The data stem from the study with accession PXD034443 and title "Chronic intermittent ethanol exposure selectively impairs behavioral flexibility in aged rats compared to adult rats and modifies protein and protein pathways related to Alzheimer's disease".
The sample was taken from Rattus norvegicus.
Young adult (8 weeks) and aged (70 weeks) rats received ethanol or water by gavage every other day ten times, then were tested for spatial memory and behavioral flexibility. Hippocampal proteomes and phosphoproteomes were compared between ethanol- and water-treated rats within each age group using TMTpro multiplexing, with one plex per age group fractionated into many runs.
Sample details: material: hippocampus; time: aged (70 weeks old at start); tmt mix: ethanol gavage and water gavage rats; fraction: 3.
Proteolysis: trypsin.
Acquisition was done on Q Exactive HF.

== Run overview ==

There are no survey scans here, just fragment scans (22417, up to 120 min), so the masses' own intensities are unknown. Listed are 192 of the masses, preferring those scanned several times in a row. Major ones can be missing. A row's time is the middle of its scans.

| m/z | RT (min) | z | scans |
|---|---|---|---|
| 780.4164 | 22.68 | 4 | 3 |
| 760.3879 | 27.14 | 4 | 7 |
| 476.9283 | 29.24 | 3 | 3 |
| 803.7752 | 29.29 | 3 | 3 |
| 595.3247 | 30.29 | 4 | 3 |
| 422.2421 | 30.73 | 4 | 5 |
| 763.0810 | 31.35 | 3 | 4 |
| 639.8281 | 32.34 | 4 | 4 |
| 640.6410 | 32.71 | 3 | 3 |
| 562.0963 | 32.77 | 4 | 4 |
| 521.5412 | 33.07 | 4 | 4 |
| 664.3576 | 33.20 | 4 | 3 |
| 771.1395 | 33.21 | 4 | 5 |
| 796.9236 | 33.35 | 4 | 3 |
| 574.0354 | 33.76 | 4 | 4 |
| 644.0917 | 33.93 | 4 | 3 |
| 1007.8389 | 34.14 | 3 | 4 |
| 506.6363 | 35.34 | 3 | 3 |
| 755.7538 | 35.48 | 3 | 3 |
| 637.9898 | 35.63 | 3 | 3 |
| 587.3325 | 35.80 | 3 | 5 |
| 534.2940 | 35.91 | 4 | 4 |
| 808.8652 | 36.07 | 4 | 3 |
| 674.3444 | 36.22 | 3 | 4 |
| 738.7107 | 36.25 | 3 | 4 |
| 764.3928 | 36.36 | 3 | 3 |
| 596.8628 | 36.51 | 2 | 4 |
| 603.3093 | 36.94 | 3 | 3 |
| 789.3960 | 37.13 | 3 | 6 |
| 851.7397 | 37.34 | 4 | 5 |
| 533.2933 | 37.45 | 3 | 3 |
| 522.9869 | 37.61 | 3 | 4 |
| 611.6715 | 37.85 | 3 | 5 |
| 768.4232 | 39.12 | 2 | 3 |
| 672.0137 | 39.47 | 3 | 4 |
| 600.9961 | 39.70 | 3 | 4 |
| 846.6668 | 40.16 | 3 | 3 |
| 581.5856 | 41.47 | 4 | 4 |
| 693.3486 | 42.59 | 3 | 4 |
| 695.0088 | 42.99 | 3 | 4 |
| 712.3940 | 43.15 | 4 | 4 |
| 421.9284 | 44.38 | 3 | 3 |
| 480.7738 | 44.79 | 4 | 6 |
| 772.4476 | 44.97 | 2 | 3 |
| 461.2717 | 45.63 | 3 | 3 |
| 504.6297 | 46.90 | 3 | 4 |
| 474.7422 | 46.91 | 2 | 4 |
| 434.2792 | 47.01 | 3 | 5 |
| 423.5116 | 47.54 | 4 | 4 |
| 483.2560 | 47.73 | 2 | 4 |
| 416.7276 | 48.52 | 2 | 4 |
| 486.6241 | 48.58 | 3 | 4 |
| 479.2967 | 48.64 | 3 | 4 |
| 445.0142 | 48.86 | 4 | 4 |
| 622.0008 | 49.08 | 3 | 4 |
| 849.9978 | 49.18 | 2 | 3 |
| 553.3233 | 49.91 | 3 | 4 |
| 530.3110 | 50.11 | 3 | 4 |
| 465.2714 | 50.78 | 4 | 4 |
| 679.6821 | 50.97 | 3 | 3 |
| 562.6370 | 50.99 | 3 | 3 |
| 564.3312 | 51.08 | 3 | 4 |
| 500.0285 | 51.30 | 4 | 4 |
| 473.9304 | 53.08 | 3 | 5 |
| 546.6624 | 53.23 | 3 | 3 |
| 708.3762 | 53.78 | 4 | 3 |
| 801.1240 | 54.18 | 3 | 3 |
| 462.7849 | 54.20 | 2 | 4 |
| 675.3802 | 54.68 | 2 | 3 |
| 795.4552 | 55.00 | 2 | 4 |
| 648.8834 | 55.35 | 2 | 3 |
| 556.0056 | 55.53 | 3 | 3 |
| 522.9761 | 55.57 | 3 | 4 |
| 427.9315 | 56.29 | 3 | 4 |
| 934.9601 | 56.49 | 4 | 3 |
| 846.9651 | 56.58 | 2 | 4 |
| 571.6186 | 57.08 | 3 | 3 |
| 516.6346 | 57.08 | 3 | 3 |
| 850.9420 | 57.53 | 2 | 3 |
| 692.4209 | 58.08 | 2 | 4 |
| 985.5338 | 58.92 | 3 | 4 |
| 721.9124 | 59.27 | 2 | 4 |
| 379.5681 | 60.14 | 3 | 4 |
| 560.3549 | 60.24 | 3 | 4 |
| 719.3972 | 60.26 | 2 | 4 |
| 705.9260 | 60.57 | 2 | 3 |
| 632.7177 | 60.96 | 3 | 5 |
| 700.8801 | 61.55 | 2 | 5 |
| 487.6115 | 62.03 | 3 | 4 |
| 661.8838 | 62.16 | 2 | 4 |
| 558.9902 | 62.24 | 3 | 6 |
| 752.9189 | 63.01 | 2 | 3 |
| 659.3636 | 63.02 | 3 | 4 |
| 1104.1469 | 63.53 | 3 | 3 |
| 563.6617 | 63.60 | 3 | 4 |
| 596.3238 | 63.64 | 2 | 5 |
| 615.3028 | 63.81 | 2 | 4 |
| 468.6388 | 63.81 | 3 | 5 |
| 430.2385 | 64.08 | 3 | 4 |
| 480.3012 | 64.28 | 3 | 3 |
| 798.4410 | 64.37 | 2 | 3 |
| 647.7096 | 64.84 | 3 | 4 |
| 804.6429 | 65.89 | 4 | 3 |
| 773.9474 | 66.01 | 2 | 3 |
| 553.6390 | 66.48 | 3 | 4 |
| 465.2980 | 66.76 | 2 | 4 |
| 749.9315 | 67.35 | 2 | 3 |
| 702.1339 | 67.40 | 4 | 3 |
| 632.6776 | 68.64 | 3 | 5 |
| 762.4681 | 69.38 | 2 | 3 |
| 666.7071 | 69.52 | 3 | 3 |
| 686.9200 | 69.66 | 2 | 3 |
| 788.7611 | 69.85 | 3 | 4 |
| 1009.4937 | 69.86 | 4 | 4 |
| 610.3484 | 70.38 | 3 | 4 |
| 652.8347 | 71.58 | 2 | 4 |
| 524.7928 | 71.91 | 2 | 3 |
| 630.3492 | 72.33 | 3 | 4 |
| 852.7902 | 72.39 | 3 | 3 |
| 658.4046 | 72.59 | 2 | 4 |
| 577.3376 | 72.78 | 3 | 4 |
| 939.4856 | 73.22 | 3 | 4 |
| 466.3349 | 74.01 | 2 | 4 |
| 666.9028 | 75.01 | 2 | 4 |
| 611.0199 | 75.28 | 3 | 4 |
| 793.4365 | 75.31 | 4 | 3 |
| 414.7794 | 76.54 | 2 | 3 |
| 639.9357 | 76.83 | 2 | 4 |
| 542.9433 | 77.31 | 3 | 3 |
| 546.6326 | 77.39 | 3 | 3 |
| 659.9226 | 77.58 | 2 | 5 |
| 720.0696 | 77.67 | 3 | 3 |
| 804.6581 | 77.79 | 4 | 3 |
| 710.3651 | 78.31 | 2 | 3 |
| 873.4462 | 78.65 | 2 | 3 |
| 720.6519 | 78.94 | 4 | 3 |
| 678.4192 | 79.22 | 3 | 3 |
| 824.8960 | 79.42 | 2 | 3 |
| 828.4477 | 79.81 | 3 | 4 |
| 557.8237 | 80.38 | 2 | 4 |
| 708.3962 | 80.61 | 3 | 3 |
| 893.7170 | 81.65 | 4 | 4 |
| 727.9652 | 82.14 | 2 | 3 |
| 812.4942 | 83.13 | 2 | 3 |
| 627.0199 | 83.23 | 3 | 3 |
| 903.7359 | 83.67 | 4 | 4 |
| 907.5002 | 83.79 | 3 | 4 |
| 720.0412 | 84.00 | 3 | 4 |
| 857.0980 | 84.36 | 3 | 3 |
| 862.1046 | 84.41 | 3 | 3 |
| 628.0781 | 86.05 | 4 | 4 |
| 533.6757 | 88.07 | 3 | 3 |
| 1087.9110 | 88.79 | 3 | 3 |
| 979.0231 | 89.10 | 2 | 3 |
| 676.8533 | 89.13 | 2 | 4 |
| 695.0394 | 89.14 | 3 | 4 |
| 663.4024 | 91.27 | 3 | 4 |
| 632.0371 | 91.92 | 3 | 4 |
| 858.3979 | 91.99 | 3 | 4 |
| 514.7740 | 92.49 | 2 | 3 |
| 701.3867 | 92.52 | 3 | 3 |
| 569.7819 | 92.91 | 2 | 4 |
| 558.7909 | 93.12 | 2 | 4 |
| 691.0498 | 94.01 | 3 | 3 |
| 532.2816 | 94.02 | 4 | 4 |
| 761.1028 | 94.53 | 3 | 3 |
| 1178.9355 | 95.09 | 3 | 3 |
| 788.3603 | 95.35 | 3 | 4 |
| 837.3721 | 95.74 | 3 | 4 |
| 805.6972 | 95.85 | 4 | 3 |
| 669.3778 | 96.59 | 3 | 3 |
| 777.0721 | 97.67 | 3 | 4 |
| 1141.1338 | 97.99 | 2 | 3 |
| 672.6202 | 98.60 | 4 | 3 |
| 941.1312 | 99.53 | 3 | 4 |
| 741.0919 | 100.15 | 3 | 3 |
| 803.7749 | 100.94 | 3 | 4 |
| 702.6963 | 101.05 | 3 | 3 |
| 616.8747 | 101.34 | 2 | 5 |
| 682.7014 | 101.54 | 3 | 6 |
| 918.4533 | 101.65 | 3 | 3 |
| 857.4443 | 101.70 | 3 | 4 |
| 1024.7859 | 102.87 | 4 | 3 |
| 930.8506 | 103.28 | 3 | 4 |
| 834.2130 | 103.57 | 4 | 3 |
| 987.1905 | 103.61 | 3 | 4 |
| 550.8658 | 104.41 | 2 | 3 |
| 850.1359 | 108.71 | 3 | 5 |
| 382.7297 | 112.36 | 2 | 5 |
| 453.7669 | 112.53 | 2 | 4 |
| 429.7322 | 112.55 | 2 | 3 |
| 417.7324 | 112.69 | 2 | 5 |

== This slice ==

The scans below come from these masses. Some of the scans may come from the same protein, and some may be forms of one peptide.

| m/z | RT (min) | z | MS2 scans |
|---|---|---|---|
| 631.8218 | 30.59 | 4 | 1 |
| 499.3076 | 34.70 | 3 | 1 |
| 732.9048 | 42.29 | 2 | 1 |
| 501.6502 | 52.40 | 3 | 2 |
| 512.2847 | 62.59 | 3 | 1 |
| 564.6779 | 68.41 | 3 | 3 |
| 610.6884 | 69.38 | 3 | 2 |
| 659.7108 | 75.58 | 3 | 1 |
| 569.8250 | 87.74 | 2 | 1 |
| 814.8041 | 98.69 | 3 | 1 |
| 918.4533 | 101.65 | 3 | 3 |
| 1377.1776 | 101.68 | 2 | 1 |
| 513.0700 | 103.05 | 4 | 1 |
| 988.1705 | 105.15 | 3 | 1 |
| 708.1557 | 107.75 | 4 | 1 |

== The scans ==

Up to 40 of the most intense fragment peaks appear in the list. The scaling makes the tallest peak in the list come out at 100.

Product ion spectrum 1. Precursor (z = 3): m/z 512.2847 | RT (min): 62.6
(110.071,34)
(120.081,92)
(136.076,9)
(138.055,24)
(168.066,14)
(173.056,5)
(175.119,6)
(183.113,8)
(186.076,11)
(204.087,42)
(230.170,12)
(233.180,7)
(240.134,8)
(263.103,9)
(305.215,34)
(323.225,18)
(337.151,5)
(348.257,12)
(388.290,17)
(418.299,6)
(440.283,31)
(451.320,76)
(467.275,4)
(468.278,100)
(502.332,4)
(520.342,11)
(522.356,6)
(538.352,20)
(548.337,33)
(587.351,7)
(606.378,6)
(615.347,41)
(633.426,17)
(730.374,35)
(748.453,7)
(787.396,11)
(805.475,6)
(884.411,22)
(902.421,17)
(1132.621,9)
Best candidate: [TMTpro]-YFDGDLS[Dehydrated]K[TMTpro]
Match probability: 0.70
Runners-up: [TMTpro]-YFDGD[Dehydrated]LSK[TMTpro], 0.10
Source protein: a variant or close relative of Glucosamine-6-phosphate isomerase (Gnpda1, A0A8I6AB87)
Ions assigned for the leading candidate:
m/z 120.081: Imm-F
m/z 136.076: Imm-Y
m/z 173.056: int(DG)
m/z 183.113: int(LS[Dehydrated])
m/z 263.103: int(FD)
m/z 305.215: tag ion
m/z 440.283: a1
m/z 451.320: y1
m/z 468.278: b1
m/z 502.332: y2-H2O
m/z 520.342: y2
m/z 587.351: a2
m/z 615.347: b2
m/z 633.426: y3
m/z 730.374: b3
m/z 748.453: y4
m/z 787.396: b4
m/z 805.475: y5
m/z 884.411: b5-H2O
m/z 902.421: b5

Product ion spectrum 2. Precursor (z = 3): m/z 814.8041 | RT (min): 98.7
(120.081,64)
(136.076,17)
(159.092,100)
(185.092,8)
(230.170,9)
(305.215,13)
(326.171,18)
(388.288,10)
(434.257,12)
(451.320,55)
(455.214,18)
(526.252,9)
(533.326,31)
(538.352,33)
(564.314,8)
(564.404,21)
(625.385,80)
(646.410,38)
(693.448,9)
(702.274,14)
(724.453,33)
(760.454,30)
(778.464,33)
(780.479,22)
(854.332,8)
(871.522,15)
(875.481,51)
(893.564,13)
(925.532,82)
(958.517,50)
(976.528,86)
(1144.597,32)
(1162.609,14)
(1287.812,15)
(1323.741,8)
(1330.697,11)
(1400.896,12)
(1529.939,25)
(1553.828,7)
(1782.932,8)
Best candidate: [TMTpro]-TVTTAFPLDEAVLSELK[TMTpro]
Match probability: 0.90
Source protein: ATP synthase peripheral stalk subunit OSCP, mitochondrial (Atp5po, Q06647)
Ions assigned:
m/z 120.081: Imm-F
m/z 305.215: tag ion
m/z 326.171: int(PLD)
m/z 451.320: y1
m/z 455.214: int(PLDE)
m/z 526.252: int(PLDEA)
m/z 564.404: y2
m/z 693.448: y3
m/z 760.454: b5-H2O
m/z 778.464: b5
m/z 780.479: y4
m/z 893.564: y5
m/z 925.532: b6

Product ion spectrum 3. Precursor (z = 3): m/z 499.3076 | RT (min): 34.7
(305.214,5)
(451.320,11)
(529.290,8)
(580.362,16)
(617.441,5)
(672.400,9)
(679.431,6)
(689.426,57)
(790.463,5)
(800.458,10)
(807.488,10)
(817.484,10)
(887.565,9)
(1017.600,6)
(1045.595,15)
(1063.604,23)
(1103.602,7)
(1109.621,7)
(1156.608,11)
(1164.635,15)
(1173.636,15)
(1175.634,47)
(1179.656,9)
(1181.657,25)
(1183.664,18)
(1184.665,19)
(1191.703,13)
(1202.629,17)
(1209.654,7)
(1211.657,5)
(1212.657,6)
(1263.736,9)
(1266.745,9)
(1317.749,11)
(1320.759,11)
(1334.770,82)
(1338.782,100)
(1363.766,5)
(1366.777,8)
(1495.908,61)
Best candidate: [TMTpro]-RLDQVEK[TMTpro]
Match probability: 0.99
Source protein: ATP synthase peripheral stalk subunit OSCP, mitochondrial (Atp5po, Q06647)
Ions assigned:
m/z 305.214: tag ion
m/z 451.320: y1
m/z 580.362: y2
m/z 672.400: b3-NH3
m/z 679.431: y3
m/z 689.426: b3
m/z 790.463: y4-NH3
m/z 800.458: b4-NH3
m/z 807.488: y4
m/z 817.484: b4
m/z 1017.600: a6
m/z 1045.595: b6
m/z 1495.908: p

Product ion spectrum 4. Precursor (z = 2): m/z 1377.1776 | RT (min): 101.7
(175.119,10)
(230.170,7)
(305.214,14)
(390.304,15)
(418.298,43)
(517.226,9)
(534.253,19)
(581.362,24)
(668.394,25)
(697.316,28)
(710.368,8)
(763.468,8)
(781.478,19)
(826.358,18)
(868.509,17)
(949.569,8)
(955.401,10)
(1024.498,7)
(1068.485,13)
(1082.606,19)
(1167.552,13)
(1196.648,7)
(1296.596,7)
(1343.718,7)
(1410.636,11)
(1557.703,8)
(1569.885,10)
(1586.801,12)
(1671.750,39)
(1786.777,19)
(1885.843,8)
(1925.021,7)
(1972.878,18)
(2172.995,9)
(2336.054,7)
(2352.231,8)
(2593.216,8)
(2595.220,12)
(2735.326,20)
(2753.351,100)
Best candidate: [TMTpro]-LYSLSVDNFNEVLEEYPMMR
Match probability: 0.99
Source protein: Potassium/sodium hyperpolarization-activated cyclic nucleotide-gated channel 1 (Hcn1, Q9JKB0) (or a close relative)
Ions assigned:
m/z 175.119: y1
m/z 305.214: tag ion
m/z 390.304: a1
m/z 418.298: b1
m/z 517.226: y4-NH3
m/z 534.253: y4
m/z 581.362: b2
m/z 668.394: b3
m/z 697.316: y5
m/z 763.468: b4-H2O
m/z 781.478: b4
m/z 826.358: y6
m/z 868.509: b5
m/z 949.569: b6-H2O
m/z 955.401: y7
m/z 1068.485: y8
m/z 1082.606: b7
m/z 1167.552: y9
m/z 1196.648: b8
m/z 1296.596: y10
m/z 1343.718: b9
m/z 1410.636: y11
m/z 1557.703: y12
m/z 1586.801: b11
m/z 1671.750: y13
m/z 1786.777: y14
m/z 1885.843: y15
m/z 1972.878: y16
m/z 2172.995: y18
m/z 2336.054: y19
m/z 2753.351: p

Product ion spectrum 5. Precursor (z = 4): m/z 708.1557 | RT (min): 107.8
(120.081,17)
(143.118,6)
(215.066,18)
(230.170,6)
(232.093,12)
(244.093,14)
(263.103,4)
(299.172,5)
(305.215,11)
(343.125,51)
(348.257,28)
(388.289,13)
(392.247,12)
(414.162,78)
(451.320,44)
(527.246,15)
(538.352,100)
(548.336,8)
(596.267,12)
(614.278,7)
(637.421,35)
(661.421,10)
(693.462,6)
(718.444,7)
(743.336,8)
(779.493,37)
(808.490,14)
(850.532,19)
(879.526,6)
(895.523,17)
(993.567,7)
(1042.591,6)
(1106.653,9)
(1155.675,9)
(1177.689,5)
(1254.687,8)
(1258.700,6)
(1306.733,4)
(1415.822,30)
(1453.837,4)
Best candidate: [Acetyl]-GDQALSFLK[TMTpro]DFLAGGIAAAVSK[TMTpro]
Match probability: 0.99
Source protein: ADP/ATP translocase 1 (Slc25a4, Q05962)
Ions assigned:
m/z 120.081: Imm-F
m/z 215.066: b2
m/z 244.093: int(DQ)
m/z 263.103: int(DF)
m/z 299.172: int(LAGG)
m/z 305.215: tag ion
m/z 343.125: b3
m/z 414.162: b4
m/z 451.320: y1
m/z 527.246: b5
m/z 538.352: y2
m/z 548.336: int(K[TMTpro]D)
m/z 596.267: b6-H2O
m/z 614.278: b6
m/z 637.421: y3
m/z 661.421: int(LK[TMTpro]D)
m/z 693.462: int(FLK[TMTpro])
m/z 743.336: b7-H2O
m/z 779.493: y5
m/z 808.490: int(FLK[TMTpro]D)
m/z 850.532: y6
m/z 1306.733: b9

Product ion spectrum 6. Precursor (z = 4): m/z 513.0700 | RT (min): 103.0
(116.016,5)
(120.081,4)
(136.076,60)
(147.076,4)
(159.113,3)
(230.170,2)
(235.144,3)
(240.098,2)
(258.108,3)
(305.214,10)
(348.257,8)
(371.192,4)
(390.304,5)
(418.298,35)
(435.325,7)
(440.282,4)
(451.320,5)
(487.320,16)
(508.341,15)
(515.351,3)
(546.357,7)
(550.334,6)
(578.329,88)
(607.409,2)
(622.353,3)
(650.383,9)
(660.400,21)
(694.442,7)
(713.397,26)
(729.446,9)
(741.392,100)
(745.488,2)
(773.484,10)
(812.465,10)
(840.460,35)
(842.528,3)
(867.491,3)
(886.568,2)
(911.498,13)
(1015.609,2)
Best candidate: [TMTpro]-LQNILEQIVSVGK[TMTpro]
Match probability: 0.99
Source protein: Glutamate receptor 4 (Gria4, P19493)
Ions assigned:
m/z 305.214: tag ion
m/z 390.304: a1
m/z 418.298: b1
m/z 451.320: y1
m/z 508.341: y2
m/z 546.357: b2
m/z 607.409: y3
m/z 660.400: b3
m/z 694.442: y4
m/z 745.488: a4
m/z 773.484: b4
m/z 886.568: b5
m/z 1015.609: b6

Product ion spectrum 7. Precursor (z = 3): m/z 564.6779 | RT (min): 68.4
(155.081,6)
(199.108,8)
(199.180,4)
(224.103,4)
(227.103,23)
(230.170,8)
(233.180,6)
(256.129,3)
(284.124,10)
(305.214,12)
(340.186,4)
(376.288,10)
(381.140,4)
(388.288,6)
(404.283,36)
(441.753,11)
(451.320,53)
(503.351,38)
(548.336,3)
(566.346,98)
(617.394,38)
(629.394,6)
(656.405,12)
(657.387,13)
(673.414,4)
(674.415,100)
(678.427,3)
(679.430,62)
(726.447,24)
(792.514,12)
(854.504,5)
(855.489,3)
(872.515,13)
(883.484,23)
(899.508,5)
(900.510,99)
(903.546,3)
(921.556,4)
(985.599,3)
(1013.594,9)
Best candidate: unassigned

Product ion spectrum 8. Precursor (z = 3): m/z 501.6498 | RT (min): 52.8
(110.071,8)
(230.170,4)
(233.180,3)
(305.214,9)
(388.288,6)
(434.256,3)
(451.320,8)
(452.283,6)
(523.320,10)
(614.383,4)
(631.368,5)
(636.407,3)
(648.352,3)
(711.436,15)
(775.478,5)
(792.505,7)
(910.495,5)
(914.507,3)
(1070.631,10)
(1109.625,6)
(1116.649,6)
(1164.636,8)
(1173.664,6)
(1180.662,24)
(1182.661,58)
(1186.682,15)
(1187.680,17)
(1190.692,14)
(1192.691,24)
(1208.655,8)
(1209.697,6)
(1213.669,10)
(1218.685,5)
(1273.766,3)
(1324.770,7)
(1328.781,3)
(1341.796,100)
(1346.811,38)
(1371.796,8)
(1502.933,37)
Best candidate: [TMTpro]-FLARYPK[TMTpro]
Match probability: 0.85
Source protein: Transcription factor E2F8 (E2f8, F1LMN3)
Ions assigned:
m/z 305.214: tag ion
m/z 451.320: y1
m/z 452.283: b1
m/z 636.407: b3
m/z 711.436: y3
m/z 775.478: b4-NH3
m/z 792.505: b4
m/z 1502.933: p

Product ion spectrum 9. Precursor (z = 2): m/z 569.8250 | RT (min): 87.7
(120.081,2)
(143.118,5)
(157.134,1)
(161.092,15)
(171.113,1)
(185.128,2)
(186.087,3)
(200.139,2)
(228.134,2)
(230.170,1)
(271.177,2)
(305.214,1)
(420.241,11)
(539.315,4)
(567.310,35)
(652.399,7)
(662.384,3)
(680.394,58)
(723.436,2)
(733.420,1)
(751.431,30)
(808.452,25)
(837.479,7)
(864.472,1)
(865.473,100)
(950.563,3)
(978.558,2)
Best candidate: [TMTpro]-DFLAGGIAA
Match probability: 0.99
Source protein: ADP/ATP translocase 1 (Slc25a4, Q05962)
Ions assigned:
m/z 120.081: Imm-F
m/z 143.118: int(GI-CO)
m/z 157.134: int(LA-CO)
m/z 161.092: y2
m/z 171.113: int(GI)
m/z 185.128: int(LA)
m/z 186.087: int(AGG)
m/z 228.134: int(GGI)
m/z 305.214: tag ion
m/z 420.241: b1
m/z 539.315: a2
m/z 567.310: b2
m/z 652.399: a3
m/z 662.384: b3-H2O
m/z 680.394: b3
m/z 723.436: a4
m/z 733.420: b4-H2O
m/z 751.431: b4
m/z 808.452: b5
m/z 837.479: a6
m/z 865.473: b6
m/z 950.563: a7
m/z 978.558: b7

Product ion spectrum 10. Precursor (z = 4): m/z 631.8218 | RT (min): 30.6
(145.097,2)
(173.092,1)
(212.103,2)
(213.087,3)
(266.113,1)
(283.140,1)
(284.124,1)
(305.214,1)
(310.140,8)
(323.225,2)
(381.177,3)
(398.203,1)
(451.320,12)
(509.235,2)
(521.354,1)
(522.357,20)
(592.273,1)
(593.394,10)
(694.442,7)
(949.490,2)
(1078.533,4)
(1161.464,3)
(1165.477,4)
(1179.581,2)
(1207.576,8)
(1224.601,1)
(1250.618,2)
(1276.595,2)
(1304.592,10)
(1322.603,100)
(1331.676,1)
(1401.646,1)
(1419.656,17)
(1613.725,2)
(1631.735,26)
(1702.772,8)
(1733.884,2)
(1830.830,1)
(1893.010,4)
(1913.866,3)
Best candidate: [TMTpro]-RTEEEEEDPPDAQTAAK[TMTpro]
Match probability: 0.99
Source protein: Regulator of G-protein signaling 10 (Rgs10, P49806)
Ions assigned:
m/z 145.097: int(TA-CO)
m/z 173.092: int(TA)
m/z 213.087: int(DP)
m/z 284.124: int(PDA)
m/z 305.214: tag ion
m/z 310.140: int(DPP)
m/z 381.177: int(PPDA)
m/z 451.320: y1
m/z 509.235: int(PPDAQ)
m/z 522.357: y2
m/z 593.394: y3
m/z 694.442: y4
m/z 949.490: b5
m/z 1078.533: b6
m/z 1179.581: a7
m/z 1207.576: b7
m/z 1304.592: b8-H2O
m/z 1322.603: b8
m/z 1401.646: b9-H2O
m/z 1419.656: b9
m/z 1613.725: b11-H2O
m/z 1631.735: b11
m/z 1702.772: b12
m/z 1830.830: b13
m/z 1913.866: b14-H2O

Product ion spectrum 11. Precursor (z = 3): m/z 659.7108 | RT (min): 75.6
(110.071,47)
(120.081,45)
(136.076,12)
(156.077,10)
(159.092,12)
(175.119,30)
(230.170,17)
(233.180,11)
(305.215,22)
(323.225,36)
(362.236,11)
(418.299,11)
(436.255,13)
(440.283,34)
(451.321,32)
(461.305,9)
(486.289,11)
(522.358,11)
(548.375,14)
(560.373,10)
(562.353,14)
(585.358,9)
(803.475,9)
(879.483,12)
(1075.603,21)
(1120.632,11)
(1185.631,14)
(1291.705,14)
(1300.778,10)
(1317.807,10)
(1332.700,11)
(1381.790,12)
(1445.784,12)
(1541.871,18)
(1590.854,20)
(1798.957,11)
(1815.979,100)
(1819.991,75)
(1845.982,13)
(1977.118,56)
Best candidate: unassigned

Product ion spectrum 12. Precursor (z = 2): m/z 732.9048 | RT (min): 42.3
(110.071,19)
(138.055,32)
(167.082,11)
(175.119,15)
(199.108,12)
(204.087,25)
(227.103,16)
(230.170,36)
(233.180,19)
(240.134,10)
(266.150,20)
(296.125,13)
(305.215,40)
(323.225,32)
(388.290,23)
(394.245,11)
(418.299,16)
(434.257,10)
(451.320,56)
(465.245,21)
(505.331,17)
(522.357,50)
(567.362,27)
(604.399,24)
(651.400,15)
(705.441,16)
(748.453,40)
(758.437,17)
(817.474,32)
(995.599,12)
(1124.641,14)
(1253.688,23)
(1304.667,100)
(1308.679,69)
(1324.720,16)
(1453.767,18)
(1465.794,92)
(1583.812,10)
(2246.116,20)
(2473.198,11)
Best candidate: [TMTpro]-C[Carbamidomethyl]IEGSYK[TMTpro]
Match probability: 0.90
Source protein: Attractin (Atrn, Q99J86)
Ions assigned:
m/z 305.215: tag ion
m/z 451.320: y1
m/z 465.245: b1
m/z 758.437: y4

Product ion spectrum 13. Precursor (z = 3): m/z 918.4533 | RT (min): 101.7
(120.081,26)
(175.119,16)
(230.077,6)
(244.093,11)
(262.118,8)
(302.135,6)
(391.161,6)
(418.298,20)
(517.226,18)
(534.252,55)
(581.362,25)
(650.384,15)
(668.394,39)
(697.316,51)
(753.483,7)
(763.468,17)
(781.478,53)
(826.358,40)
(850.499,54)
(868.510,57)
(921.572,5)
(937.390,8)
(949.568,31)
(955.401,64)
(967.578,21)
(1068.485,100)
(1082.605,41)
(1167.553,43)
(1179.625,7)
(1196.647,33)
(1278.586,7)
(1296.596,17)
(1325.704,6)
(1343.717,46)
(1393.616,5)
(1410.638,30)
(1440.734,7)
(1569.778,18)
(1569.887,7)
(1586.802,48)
Same neutral mass as scan 4, in a different charge state and at about the same time. Shared peaks include scan 4's y4, y5, y6, y7, y8, y9, y10 and y11.
Best candidate: [TMTpro]-LYSLSVDNFNEVLEEYPMMR
Match probability: 0.99
Source protein: Potassium/sodium hyperpolarization-activated cyclic nucleotide-gated channel 1 (Hcn1, Q9JKB0) (or a close relative)
Ions assigned:
m/z 120.081: Imm-F
m/z 175.119: y1
m/z 230.077: int(DN)
m/z 244.093: int(NE)
m/z 262.118: int(NF)
m/z 302.135: int(SVD)
m/z 391.161: int(FNE)
m/z 418.298: b1
m/z 517.226: y4-NH3
m/z 534.252: y4
m/z 581.362: b2
m/z 650.384: b3-H2O
m/z 668.394: b3
m/z 697.316: y5
m/z 753.483: a4
m/z 763.468: b4-H2O
m/z 781.478: b4
m/z 826.358: y6
m/z 850.499: b5-H2O
m/z 868.510: b5
m/z 937.390: y7-H2O
m/z 949.568: b6-H2O
m/z 955.401: y7
m/z 967.578: b6
m/z 1068.485: y8
m/z 1082.605: b7
m/z 1167.553: y9
m/z 1179.625: b8-NH3
m/z 1196.647: b8
m/z 1278.586: y10-H2O
m/z 1296.596: y10
m/z 1325.704: b9-H2O
m/z 1343.717: b9
m/z 1393.616: y11-NH3
m/z 1410.638: y11
m/z 1440.734: b10-NH3
m/z 1569.778: b11-NH3
m/z 1586.802: b11

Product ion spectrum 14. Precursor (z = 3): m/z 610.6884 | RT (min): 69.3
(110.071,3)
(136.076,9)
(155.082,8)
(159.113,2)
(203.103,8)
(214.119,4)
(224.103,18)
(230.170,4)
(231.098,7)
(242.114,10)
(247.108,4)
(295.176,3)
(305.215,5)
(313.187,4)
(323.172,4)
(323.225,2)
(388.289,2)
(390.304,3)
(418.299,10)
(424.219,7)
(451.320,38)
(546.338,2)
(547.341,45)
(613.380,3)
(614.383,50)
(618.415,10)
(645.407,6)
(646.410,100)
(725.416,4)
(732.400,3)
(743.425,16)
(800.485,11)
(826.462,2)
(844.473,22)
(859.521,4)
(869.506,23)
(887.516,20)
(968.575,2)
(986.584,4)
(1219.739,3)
Best candidate: [TMTpro]-IEVPGSVTEYK[TMTpro]
Match probability: 0.99
Source protein: Mannose-6-phosphate isomerase (Mpi, Q68FX1)
Ions assigned:
m/z 136.076: Imm-Y
m/z 155.082: int(PG)
m/z 203.103: int(TE-CO)
m/z 224.103: int(PGS-H2O)
m/z 231.098: int(TE)
m/z 242.114: int(PGS)
m/z 305.215: tag ion
m/z 390.304: a1
m/z 418.299: b1
m/z 451.320: y1
m/z 547.341: b2
m/z 614.383: y2
m/z 618.415: a3
m/z 646.410: b3
m/z 725.416: y3-H2O
m/z 743.425: y3
m/z 800.485: b5
m/z 826.462: y4-H2O
m/z 844.473: y4
m/z 859.521: a6
m/z 869.506: b6-H2O
m/z 887.516: b6
m/z 968.575: b7-H2O
m/z 986.584: b7

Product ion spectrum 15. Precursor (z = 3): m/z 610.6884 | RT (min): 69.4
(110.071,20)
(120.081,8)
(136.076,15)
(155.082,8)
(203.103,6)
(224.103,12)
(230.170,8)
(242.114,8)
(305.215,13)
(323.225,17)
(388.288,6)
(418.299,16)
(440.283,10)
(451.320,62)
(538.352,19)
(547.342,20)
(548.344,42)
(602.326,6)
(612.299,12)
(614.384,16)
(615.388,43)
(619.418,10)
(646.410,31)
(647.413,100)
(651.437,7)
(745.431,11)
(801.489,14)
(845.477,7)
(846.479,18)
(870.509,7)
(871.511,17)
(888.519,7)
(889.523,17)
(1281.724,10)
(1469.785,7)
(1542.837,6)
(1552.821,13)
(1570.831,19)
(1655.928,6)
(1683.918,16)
The same precursor as scan 14 and at about the same time. Recurring here: scan 14's b1, b2, b3, y1 and y2.
Best candidate: [TMTpro]-IEVPGSVTEYK[TMTpro]
Match probability: 0.98
Source protein: Mannose-6-phosphate isomerase (Mpi, Q68FX1)
Ions assigned:
m/z 136.076: Imm-Y
m/z 224.103: int(PGS-H2O)
m/z 242.114: int(PGS)
m/z 305.215: tag ion
m/z 418.299: b1
m/z 451.320: y1
m/z 547.342: b2
m/z 614.384: y2
m/z 646.410: b3

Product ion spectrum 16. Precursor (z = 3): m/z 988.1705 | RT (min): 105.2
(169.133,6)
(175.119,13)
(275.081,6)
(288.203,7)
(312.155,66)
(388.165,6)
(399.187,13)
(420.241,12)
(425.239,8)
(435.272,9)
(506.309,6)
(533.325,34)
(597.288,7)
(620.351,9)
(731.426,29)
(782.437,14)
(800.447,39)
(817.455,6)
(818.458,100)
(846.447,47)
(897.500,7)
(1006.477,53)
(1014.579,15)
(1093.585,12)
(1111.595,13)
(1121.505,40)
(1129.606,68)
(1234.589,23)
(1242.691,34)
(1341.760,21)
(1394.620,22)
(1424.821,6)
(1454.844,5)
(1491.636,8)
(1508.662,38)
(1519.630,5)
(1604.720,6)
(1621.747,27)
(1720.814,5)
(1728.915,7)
Best candidate: [TMTpro]-DLPTSPVDLVINC[Carbamidomethyl]LDC[Carbamidomethyl]PENAFLR
Match probability: 0.99
Source protein: Enhancer of mRNA-decapping protein 3 (Edc3, F1M7Z1)
Ions assigned:
m/z 175.119: y1
m/z 275.081: int(NC[Carbamidomethyl])
m/z 288.203: y2
m/z 312.155: int(PVD)
m/z 388.165: int(INC[Carbamidomethyl])
m/z 399.187: int(SPVD)
m/z 420.241: b1
m/z 425.239: int(PVDL)
m/z 435.272: y3
m/z 506.309: y4
m/z 533.325: b2
m/z 597.288: int(PTSPVD)
m/z 620.351: y5
m/z 731.426: b4
m/z 800.447: b5-H2O
m/z 818.458: b5
m/z 846.447: y7
m/z 897.500: b6-H2O
m/z 1006.477: y8
m/z 1014.579: b7
m/z 1111.595: b8-H2O
m/z 1121.505: y9
m/z 1129.606: b8
m/z 1234.589: y10
m/z 1242.691: b9
m/z 1341.760: b10
m/z 1394.620: y11
m/z 1454.844: b11
m/z 1491.636: y12-NH3
m/z 1508.662: y12
m/z 1604.720: y13-NH3
m/z 1621.747: y13
m/z 1720.814: y14
m/z 1728.915: b13

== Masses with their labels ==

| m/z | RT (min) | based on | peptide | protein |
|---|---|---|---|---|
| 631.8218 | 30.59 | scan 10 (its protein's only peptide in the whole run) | [TMTpro]-RTEEEEEDPPDAQTAAK[TMTpro] | Rgs10 (rests on one peptide) |
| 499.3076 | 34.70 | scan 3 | [TMTpro]-RLDQVEK[TMTpro] | Atp5po |
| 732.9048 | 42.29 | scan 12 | [TMTpro]-C[Carbamidomethyl]IEGSYK[TMTpro] | Atrn |
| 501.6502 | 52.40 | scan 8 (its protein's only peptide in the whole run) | [TMTpro]-FLARYPK[TMTpro] | E2f8 (rests on one peptide) |
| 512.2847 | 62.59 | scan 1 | [TMTpro]-YFDGDLS[Dehydrated]K[TMTpro] (site uncertain) | a variant or close relative of Gnpda1 |
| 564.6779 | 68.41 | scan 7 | unknown | - |
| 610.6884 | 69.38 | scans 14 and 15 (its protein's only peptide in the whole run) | [TMTpro]-IEVPGSVTEYK[TMTpro] | Mpi (rests on one peptide) |
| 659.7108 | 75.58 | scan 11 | unknown | - |
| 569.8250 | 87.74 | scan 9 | [TMTpro]-DFLAGGIAA | Slc25a4 |
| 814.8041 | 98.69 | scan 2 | [TMTpro]-TVTTAFPLDEAVLSELK[TMTpro] | Atp5po |
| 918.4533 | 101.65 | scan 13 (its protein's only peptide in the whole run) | [TMTpro]-LYSLSVDNFNEVLEEYPMMR | Hcn1 (or a close relative) (rests on one peptide) |
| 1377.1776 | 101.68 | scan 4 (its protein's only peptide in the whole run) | [TMTpro]-LYSLSVDNFNEVLEEYPMMR | Hcn1 (or a close relative) (rests on one peptide) |
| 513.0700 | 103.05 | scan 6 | [TMTpro]-LQNILEQIVSVGK[TMTpro] | Gria4 |
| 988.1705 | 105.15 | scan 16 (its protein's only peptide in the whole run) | [TMTpro]-DLPTSPVDLVINC[Carbamidomethyl]LDC[Carbamidomethyl]PENAFLR | Edc3 (rests on one peptide) |
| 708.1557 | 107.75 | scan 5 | [Acetyl]-GDQALSFLK[TMTpro]DFLAGGIAAAVSK[TMTpro] | Slc25a4 |

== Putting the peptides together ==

- Scans 2 and 3: 2 peptides of ATP synthase peripheral stalk subunit OSCP, mitochondrial (Atp5po, Q06647). These scans cover residues 54-60 and 142-158 of its 213 residues.
- Scans 5 and 9: 2 peptides of ADP/ATP translocase 1 (Slc25a4, Q05962). These scans cover residues 2-23 of its 298 residues.